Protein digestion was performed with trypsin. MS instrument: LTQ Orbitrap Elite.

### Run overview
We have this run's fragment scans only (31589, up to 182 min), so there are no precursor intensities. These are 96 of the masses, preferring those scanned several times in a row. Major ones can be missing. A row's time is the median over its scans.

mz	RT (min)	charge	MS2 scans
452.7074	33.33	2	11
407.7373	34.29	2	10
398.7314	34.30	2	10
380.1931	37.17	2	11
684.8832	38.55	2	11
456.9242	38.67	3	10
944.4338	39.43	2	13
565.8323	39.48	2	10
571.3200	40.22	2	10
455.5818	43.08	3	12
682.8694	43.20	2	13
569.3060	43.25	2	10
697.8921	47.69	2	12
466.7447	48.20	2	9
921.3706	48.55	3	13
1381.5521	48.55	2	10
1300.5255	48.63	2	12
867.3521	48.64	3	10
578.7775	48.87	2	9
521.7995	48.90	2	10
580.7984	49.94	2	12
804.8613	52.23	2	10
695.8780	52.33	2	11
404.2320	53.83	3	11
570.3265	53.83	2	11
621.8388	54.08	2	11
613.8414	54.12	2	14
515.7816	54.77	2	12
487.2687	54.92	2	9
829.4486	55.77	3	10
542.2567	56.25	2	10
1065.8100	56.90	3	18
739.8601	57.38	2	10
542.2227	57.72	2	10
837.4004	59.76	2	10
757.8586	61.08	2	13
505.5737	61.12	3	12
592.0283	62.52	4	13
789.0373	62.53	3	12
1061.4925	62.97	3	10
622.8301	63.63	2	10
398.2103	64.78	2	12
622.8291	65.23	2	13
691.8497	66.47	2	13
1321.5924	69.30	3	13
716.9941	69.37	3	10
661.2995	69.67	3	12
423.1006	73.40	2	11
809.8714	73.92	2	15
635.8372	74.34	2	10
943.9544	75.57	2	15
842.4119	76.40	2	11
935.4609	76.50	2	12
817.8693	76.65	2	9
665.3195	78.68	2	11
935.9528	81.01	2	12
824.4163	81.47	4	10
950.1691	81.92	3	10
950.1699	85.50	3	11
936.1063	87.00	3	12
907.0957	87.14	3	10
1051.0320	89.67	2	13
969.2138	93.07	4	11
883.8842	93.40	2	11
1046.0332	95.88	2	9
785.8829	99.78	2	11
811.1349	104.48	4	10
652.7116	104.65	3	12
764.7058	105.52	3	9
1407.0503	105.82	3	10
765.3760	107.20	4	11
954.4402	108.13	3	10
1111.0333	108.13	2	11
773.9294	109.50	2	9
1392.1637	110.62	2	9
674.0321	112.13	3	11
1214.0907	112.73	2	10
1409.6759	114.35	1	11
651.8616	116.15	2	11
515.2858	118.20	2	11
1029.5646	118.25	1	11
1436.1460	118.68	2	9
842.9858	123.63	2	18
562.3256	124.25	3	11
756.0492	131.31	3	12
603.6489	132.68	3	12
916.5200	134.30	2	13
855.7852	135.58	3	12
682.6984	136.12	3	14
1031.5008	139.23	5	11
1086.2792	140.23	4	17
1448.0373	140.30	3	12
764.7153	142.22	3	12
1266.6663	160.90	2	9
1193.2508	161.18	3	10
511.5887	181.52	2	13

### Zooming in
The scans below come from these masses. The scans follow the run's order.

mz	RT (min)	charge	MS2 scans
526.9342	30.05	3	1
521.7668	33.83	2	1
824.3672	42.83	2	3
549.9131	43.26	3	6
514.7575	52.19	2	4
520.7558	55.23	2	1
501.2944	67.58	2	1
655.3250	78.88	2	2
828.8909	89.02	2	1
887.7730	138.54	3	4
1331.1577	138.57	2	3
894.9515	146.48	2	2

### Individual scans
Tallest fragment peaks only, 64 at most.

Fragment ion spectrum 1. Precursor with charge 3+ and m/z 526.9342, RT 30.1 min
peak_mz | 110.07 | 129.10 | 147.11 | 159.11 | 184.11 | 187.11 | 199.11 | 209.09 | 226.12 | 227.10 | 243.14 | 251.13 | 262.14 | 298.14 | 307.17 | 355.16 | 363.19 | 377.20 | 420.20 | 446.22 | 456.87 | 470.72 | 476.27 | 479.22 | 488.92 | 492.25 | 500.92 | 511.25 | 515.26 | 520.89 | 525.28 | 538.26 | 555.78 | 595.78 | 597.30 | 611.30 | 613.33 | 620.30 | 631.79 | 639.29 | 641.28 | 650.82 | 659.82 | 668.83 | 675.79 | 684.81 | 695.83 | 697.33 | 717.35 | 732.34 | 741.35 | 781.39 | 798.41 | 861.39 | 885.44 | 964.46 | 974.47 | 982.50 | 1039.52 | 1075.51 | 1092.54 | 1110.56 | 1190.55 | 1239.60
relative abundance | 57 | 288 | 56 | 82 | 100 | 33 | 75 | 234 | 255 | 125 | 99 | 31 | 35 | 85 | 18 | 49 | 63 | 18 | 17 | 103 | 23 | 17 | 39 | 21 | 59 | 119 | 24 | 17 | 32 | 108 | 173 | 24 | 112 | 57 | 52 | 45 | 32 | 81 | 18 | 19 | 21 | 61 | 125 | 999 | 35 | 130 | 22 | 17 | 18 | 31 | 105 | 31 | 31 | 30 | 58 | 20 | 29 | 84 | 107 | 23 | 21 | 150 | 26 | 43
Proposed peptide: NKPEAGPSQGHLTDK, 99%
Explained peaks: 110.07 is immonium H; 129.10 is y(1)-H2O; 147.11 is y(1); 199.11 is int PE-CO; 209.09 is int PE-H2O; 226.12 is b(2)-NH3; 227.10 is int PE; 243.14 is b(2); 262.14 is y(2); 298.14 is int PEA; 307.17 is y(5)++; 355.16 is int PEAG; 363.19 is y(3); 446.22 is b(9)-H2O++; 476.27 is y(4); 488.92 is y(14)+++; 511.25 is y(10)-H2O++; 555.78 is y(11)++; 597.30 is b(6); 611.30 is y(12)-H2O++; 613.33 is y(5); 620.30 is y(12)++; 650.82 is b(13)-NH3++; 659.82 is y(13)-H2O++; 668.83 is y(13)++; 781.39 is b(8); 798.41 is y(7); 885.44 is y(8); 982.50 is y(9); 1039.52 is y(10); 1092.54 is y(11)-H2O; 1110.56 is y(11); 1239.60 is y(12)

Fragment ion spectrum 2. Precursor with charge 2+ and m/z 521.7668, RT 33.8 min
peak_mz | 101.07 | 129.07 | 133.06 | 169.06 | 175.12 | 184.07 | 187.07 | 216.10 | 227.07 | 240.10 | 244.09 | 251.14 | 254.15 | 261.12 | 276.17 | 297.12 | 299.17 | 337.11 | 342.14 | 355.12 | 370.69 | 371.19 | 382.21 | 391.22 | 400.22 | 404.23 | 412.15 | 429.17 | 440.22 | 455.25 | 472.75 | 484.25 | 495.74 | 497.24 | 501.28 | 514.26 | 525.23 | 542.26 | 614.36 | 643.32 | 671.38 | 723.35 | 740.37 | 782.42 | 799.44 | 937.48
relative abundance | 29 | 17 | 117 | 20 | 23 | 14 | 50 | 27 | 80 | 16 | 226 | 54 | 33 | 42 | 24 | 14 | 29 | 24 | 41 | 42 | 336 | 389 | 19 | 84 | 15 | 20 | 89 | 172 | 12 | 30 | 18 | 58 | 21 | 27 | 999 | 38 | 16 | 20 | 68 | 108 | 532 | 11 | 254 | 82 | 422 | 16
Proposed peptide: DQQGIPQTR, 99%
Explained peaks: 101.07 is immonium Q; 175.12 is y(1); 216.10 is a(2); 227.07 is b(2)-NH3; 244.09 is b(2); 251.14 is y(4)++; 276.17 is y(2); 299.17 is y(5)-NH3++; 355.12 is b(3)-NH3; 391.22 is y(7)-H2O++; 400.22 is y(7)++; 404.23 is y(3); 412.15 is b(4)-NH3; 429.17 is b(4); 455.25 is y(8)-H2O++; 484.25 is y(4)-NH3; 501.28 is y(4); 514.26 is a(5); 525.23 is b(5)-NH3; 542.26 is b(5); 614.36 is y(5); 671.38 is y(6); 782.42 is y(7)-NH3; 799.44 is y(7)

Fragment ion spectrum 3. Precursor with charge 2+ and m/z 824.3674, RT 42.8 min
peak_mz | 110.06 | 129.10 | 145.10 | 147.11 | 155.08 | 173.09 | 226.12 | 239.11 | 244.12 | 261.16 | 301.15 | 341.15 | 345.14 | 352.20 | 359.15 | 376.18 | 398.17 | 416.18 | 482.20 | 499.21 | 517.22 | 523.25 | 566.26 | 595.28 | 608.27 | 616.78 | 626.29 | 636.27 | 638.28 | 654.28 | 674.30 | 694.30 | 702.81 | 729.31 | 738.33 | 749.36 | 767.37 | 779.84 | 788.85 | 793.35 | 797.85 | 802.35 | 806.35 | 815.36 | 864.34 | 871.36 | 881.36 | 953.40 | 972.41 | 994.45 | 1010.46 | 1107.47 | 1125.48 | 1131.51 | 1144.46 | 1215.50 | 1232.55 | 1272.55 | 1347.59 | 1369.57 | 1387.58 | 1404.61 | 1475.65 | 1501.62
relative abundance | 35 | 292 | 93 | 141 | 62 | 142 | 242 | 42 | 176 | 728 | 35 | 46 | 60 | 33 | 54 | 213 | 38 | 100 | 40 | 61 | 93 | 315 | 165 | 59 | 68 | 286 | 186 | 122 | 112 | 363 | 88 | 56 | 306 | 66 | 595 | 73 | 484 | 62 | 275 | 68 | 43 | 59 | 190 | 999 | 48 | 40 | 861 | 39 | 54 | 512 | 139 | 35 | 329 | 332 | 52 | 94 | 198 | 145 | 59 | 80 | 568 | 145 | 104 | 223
Proposed peptide: ATAGDTHLGGEDFDNK, 99%
Explained peaks: 129.10 is y(1)-H2O; 145.10 is a(2); 147.11 is y(1); 155.08 is b(2)-H2O; 173.09 is b(2); 226.12 is b(3)-H2O; 239.11 is int TH; 261.16 is y(2); 301.15 is b(4); 345.14 is int TAGD; 352.20 is int THL; 376.18 is y(3); 398.17 is b(5)-H2O; 416.18 is b(5); 499.21 is b(6)-H2O; 517.22 is b(6); 523.25 is y(4); 566.26 is y(10)++; 608.27 is y(11)-NH3++; 616.78 is y(11)++; 626.29 is a(7); 636.27 is b(7)-H2O; 638.28 is y(5); 654.28 is b(7); 674.30 is y(12)++; 694.30 is b(14)++; 702.81 is y(13)++; 729.31 is y(14)-H2O++; 738.33 is y(14)++; 749.36 is b(8)-H2O; 767.37 is b(8); 779.84 is y(15)-H2O++; 788.85 is y(15)++; 815.36 is precursor-H2O++; 864.34 is y(8)-NH3; 881.36 is y(8); 994.45 is y(9); 1010.46 is b(11); 1107.47 is b(12)-H2O; 1125.48 is b(12); 1131.51 is y(10); 1232.55 is y(11); 1272.55 is b(13); 1347.59 is y(12); 1369.57 is b(14)-H2O; 1387.58 is b(14); 1404.61 is y(13); 1475.65 is y(14); 1501.62 is b(15)

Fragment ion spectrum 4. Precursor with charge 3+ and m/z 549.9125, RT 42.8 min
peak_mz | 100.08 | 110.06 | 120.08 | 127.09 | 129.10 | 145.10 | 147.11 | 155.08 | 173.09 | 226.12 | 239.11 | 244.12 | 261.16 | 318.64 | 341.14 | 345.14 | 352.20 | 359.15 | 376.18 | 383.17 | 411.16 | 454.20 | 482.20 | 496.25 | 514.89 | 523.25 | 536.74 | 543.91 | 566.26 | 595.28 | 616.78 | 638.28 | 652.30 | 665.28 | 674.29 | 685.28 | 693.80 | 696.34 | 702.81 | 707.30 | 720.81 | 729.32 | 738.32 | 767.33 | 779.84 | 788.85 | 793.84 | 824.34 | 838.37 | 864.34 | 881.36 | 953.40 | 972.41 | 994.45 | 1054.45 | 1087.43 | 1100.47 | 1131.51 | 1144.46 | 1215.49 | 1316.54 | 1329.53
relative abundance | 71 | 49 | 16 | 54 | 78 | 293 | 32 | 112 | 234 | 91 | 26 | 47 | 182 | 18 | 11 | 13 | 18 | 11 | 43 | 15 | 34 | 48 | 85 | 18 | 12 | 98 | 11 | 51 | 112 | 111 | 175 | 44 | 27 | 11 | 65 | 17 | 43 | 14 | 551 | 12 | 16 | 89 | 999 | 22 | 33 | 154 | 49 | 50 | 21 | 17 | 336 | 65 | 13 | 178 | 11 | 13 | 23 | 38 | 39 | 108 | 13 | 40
Same neutral mass as scan 3, at another charge and at about the same time. Shared peaks include scan 3's y(9), y(10), y(10)++, y(11)++, y(12)++, y(13)++, y(14)++ and y(15)++.
Proposed peptide: ATAGDTHLGGEDFDNK, 99%
Explained peaks: 120.08 is immonium F; 145.10 is a(2); 147.11 is y(1); 155.08 is b(2)-H2O; 173.09 is b(2); 226.12 is b(3)-H2O; 239.11 is int TH; 261.16 is y(2); 318.64 is b(7)-H2O++; 345.14 is int TAGD; 352.20 is int THL; 376.18 is y(3); 411.16 is int GDTH; 523.25 is y(4); 543.91 is precursor-H2O+++; 566.26 is y(10)++; 616.78 is y(11)++; 638.28 is y(5); 674.29 is y(12)++; 685.28 is b(14)-H2O++; 693.80 is y(13)-H2O++; 702.81 is y(13)++; 729.32 is y(14)-H2O++; 738.32 is y(14)++; 767.33 is y(6); 779.84 is y(15)-H2O++; 788.85 is y(15)++; 824.34 is y(7); 864.34 is y(8)-NH3; 881.36 is y(8); 994.45 is y(9); 1131.51 is y(10)

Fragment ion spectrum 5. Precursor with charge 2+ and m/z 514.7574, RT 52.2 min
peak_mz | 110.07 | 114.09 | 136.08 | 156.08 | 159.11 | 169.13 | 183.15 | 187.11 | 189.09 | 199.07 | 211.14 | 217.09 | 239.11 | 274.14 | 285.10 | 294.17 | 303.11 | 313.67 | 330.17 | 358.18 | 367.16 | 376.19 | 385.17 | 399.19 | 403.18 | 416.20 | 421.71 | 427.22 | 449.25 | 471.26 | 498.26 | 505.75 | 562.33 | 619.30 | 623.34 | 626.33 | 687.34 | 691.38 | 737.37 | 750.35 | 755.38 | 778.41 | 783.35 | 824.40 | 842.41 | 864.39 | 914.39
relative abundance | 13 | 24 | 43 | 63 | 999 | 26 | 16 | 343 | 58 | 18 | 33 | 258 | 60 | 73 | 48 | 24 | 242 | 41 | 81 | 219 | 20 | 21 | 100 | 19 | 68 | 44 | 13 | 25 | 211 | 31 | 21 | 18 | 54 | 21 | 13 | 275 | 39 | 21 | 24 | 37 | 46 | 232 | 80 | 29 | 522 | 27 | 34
Proposed peptide: SVSELPIM(ox)H, 99%
Explained peaks: 110.07 is immonium H; 156.08 is y(1); 159.11 is a(2); 187.11 is b(2); 239.11 is y(2)-CH4SO; 274.14 is b(3); 285.10 is y(2)-H2O; 303.11 is y(2); 313.67 is y(5)++; 330.17 is int SEL; 358.18 is int PIM(ox); 385.17 is b(4)-H2O; 403.18 is b(4); 416.20 is y(3); 421.71 is y(7)++; 427.22 is int SELP; 449.25 is y(4)-CH4SO; 471.26 is int LPIM(ox); 498.26 is b(5)-H2O; 505.75 is precursor-H2O++; 562.33 is y(5)-CH4SO; 626.33 is y(5); 691.38 is y(6)-CH4SO; 737.37 is y(6)-H2O; 755.38 is y(6); 778.41 is y(7)-CH4SO; 824.40 is y(7)-H2O; 842.41 is y(7)

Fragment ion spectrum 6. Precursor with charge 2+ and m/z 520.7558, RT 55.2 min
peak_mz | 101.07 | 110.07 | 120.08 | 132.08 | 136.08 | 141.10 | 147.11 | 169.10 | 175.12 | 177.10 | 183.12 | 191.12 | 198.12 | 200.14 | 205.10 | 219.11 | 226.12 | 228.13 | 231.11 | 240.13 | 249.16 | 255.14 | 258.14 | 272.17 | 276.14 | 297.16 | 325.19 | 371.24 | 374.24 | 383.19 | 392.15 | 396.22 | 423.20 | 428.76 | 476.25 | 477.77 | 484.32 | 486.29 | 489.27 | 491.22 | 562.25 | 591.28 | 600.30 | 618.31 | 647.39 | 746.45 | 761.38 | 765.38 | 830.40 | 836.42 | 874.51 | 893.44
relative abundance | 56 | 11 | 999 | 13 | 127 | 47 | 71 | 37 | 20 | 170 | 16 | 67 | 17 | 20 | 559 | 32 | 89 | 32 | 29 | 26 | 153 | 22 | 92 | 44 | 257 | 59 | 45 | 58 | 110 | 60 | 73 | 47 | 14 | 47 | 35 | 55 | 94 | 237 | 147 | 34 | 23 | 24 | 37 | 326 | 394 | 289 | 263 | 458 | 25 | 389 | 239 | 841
Proposed peptide: FGAFEDVQK, 99%
Explained peaks: 101.07 is immonium Q; 120.08 is immonium F; 147.11 is y(1); 177.10 is a(2); 191.12 is int AF-CO; 200.14 is int VQ-CO; 205.10 is b(2); 219.11 is int AF; 228.13 is int VQ; 258.14 is y(2)-NH3; 276.14 is b(3); 374.24 is y(3); 383.19 is y(6)++; 392.15 is int FED; 423.20 is b(4); 489.27 is y(4); 600.30 is y(5)-H2O; 618.31 is y(5); 765.38 is y(6); 836.42 is y(7); 893.44 is y(8)

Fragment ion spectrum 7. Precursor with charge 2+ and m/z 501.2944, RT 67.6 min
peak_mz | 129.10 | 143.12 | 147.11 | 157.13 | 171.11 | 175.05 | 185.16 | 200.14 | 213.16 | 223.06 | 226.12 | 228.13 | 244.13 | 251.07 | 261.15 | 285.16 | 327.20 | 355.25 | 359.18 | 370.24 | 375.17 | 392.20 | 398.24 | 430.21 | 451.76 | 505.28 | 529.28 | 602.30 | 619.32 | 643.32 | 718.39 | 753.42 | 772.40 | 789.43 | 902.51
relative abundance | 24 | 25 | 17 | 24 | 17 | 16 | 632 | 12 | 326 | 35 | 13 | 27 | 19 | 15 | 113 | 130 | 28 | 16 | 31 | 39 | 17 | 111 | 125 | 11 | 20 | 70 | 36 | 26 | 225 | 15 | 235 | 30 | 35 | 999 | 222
Proposed peptide: VLAVNLMNK, 99%
Explained peaks: 129.10 is y(1)-H2O; 143.12 is int AV-CO; 147.11 is y(1); 171.11 is int AV; 185.16 is a(2); 200.14 is int NL-CO; 213.16 is b(2); 228.13 is int NL; 244.13 is y(2)-NH3; 261.15 is y(2); 327.20 is int VNL; 359.18 is int NLM; 392.20 is y(3); 398.24 is int LAVN; 451.76 is y(8)++; 505.28 is y(4); 602.30 is y(5)-NH3; 619.32 is y(5); 718.39 is y(6); 772.40 is y(7)-NH3; 789.43 is y(7); 902.51 is y(8)

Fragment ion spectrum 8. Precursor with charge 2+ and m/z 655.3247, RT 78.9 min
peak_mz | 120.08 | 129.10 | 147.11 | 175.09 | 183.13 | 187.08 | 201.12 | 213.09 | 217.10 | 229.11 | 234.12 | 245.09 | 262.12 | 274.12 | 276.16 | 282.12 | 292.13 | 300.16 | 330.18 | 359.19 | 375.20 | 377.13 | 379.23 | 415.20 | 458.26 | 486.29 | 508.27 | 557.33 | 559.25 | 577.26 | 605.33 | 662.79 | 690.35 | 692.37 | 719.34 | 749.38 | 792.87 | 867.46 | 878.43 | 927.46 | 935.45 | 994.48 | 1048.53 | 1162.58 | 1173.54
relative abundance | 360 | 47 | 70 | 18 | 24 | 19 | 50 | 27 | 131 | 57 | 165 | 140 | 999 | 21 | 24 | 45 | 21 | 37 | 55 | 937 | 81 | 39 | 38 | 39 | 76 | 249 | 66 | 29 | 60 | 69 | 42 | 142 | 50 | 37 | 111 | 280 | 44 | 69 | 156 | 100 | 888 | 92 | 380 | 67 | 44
Proposed peptide: FNIGEGSFVPDK, 99%
Explained peaks: 120.08 is immonium F; 129.10 is y(1)-H2O; 147.11 is y(1); 213.09 is int PD; 234.12 is a(2); 245.09 is b(2)-NH3; 262.12 is b(2); 274.12 is int GSF-H2O; 292.13 is int GSF; 300.16 is int IGE; 359.19 is y(3); 375.20 is b(3); 415.20 is b(4)-NH3; 458.26 is y(4); 605.33 is y(5); 692.37 is y(6); 749.38 is y(7); 878.43 is y(8); 935.45 is y(9); 1048.53 is y(10); 1162.58 is y(11)

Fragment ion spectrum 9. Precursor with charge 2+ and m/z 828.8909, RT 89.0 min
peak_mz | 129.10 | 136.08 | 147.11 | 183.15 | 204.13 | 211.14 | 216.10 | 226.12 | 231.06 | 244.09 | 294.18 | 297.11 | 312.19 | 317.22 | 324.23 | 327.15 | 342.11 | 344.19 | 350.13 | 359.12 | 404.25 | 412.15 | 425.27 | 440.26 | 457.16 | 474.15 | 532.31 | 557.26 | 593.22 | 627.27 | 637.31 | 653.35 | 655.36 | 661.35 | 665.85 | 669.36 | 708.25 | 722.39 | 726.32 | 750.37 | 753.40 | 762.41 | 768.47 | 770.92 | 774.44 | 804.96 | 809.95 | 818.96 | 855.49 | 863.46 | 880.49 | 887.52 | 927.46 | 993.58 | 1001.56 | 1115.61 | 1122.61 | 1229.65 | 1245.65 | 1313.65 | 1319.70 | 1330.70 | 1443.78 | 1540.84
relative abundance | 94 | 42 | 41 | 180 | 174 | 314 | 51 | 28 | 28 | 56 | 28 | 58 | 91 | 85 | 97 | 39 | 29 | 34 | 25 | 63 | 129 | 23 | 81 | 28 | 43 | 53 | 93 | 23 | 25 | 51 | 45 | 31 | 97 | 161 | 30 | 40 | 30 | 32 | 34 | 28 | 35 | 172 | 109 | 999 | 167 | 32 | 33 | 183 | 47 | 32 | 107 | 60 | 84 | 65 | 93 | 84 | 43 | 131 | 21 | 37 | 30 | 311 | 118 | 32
Proposed peptide: TNKPTILSFDQDDY, 90%
Explained peaks: 136.08 is immonium Y; 216.10 is b(2); 297.11 is y(2); 344.19 is b(3); 855.49 is b(8); 1245.65 is b(11)

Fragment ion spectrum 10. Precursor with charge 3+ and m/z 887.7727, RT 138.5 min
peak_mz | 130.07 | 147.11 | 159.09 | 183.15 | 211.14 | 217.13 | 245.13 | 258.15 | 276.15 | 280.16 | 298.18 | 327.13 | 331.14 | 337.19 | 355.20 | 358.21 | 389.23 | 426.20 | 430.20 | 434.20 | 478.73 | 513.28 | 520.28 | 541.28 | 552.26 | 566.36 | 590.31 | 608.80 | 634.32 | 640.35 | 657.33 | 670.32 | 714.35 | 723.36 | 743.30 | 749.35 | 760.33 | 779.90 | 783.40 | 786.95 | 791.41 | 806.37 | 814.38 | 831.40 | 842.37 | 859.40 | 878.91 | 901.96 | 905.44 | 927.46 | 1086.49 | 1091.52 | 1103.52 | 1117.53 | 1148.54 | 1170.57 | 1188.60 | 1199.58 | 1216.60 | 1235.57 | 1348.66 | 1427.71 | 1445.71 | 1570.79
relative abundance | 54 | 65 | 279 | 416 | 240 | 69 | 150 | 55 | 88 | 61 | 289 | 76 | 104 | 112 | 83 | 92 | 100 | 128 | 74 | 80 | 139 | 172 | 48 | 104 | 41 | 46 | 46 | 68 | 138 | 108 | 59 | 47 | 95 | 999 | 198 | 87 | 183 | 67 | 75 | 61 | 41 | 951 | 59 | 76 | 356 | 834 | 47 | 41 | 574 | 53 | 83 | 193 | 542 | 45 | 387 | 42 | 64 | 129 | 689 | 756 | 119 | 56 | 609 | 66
Proposed peptide: VGYNPDNVPFIPISGWVGDNMLEK, 99%
Explained peaks: 147.11 is y(1); 159.09 is immonium W; 183.15 is int IP-CO; 211.14 is int IP; 217.13 is int PF-CO; 245.13 is int PF; 258.15 is y(2)-H2O; 276.15 is y(2); 280.16 is int PIS-H2O; 298.18 is int PIS; 355.20 is int PISG; 358.21 is int PFI; 426.20 is int PDNV; 434.20 is b(4); 520.28 is y(4); 541.28 is int PISGW; 634.32 is y(5); 640.35 is int PISGWV; 670.32 is int PDNVPF; 723.36 is y(13)++; 743.30 is b(7)-NH3; 749.35 is y(6); 760.33 is b(7); 779.90 is y(14)++; 806.37 is y(7); 831.40 is a(8); 842.37 is b(8)-NH3; 859.40 is b(8); 901.96 is y(16)++; 905.44 is y(8); 1086.49 is b(10)-NH3; 1091.52 is y(9); 1103.52 is b(10); 1148.54 is y(10); 1188.60 is a(11); 1199.58 is b(11)-NH3; 1216.60 is b(11); 1235.57 is y(11); 1348.66 is y(12); 1427.71 is y(13)-H2O; 1445.71 is y(13); 1570.79 is b(15)

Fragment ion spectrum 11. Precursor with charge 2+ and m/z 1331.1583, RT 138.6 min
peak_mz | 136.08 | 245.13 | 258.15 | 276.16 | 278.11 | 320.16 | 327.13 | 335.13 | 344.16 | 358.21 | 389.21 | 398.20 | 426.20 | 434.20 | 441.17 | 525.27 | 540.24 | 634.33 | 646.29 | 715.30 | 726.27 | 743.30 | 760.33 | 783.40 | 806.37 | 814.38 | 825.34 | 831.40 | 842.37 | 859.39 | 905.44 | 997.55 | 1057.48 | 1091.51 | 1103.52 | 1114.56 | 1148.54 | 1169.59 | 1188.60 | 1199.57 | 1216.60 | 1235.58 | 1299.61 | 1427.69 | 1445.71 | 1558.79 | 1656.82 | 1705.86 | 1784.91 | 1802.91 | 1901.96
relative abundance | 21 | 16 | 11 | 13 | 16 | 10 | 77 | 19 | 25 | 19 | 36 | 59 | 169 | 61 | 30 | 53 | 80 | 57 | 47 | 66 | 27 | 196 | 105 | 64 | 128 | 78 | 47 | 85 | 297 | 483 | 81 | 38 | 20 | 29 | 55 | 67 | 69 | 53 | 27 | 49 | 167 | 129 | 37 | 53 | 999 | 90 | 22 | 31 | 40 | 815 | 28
The same neutral mass as scan 10, at another charge and at about the same time. The peaks in common include that scan's y(2), y(5), y(7), y(8), y(9), y(10), y(11) and y(13).
Proposed peptide: VGYNPDNVPFIPISGWVGDNMLEK, 99%
Explained peaks: 136.08 is immonium Y; 245.13 is int PF; 258.15 is y(2)-H2O; 276.16 is y(2); 278.11 is int YN; 320.16 is b(3); 327.13 is int NPD; 335.13 is int GYN; 358.21 is int PFI; 426.20 is int PDNV; 434.20 is b(4); 441.17 is int NPDN; 634.33 is y(5); 646.29 is b(6); 743.30 is b(7)-NH3; 760.33 is b(7); 806.37 is y(7); 831.40 is a(8); 842.37 is b(8)-NH3; 859.39 is b(8); 905.44 is y(8); 1091.51 is y(9); 1103.52 is b(10); 1114.56 is y(20)++; 1148.54 is y(10); 1188.60 is a(11); 1199.57 is b(11)-NH3; 1216.60 is b(11); 1235.58 is y(11); 1427.69 is y(13)-H2O; 1445.71 is y(13); 1558.79 is y(14); 1705.86 is y(15); 1784.91 is y(16)-H2O; 1802.91 is y(16)

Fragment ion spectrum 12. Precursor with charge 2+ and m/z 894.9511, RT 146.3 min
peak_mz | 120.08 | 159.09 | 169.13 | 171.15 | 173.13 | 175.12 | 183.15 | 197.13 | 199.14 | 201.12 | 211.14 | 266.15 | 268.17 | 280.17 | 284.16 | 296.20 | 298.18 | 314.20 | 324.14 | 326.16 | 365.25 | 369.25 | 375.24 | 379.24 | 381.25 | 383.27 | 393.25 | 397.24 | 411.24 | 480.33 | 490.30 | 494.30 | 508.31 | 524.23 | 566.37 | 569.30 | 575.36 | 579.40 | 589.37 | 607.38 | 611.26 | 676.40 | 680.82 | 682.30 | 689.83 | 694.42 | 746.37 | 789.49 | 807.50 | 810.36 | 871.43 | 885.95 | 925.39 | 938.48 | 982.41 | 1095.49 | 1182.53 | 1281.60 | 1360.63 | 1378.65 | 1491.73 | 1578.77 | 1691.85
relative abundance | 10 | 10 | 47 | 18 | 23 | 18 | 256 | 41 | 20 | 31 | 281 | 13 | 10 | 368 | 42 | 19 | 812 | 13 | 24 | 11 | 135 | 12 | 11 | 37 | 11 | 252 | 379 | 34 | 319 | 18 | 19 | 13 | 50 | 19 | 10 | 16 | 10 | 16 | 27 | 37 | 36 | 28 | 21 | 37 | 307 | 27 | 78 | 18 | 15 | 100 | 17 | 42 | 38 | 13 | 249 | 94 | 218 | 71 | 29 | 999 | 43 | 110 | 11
Proposed peptide: PLSLPVSLGDQASISC(mmts)R, 99%
Explained peaks: 169.13 is int PV-CO; 173.13 is int LS-CO; 175.12 is y(1); 183.15 is a(2); 197.13 is int PV; 201.12 is int LS; 211.14 is b(2); 266.15 is int PVS-H2O; 280.17 is b(3)-H2O; 284.16 is int PVS; 298.18 is b(3); 393.25 is b(4)-H2O; 397.24 is int SLPV; 490.30 is b(5)-H2O; 508.31 is b(5); 524.23 is y(4); 589.37 is b(6)-H2O; 607.38 is b(6); 611.26 is y(5); 676.40 is b(7)-H2O; 680.82 is y(13)-H2O++; 682.30 is y(6); 689.83 is y(13)++; 694.42 is b(7); 746.37 is y(14)++; 789.49 is b(8)-H2O; 807.50 is b(8); 810.36 is y(7); 885.95 is precursor-H2O++; 925.39 is y(8); 982.41 is y(9); 1095.49 is y(10); 1182.53 is y(11); 1281.60 is y(12); 1360.63 is y(13)-H2O; 1378.65 is y(13); 1491.73 is y(14); 1578.77 is y(15); 1691.85 is y(16)

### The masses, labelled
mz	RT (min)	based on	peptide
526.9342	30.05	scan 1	NKPEAGPSQGHLTDK
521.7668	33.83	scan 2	DQQGIPQTR
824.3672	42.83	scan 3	ATAGDTHLGGEDFDNK
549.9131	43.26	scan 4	ATAGDTHLGGEDFDNK
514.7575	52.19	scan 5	SVSELPIM(ox)H
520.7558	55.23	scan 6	FGAFEDVQK
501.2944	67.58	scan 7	VLAVNLMNK
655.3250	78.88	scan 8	FNIGEGSFVPDK
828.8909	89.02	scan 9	TNKPTILSFDQDDY
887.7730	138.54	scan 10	VGYNPDNVPFIPISGWVGDNMLEK
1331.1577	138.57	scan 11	VGYNPDNVPFIPISGWVGDNMLEK
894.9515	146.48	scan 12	PLSLPVSLGDQASISC(mmts)R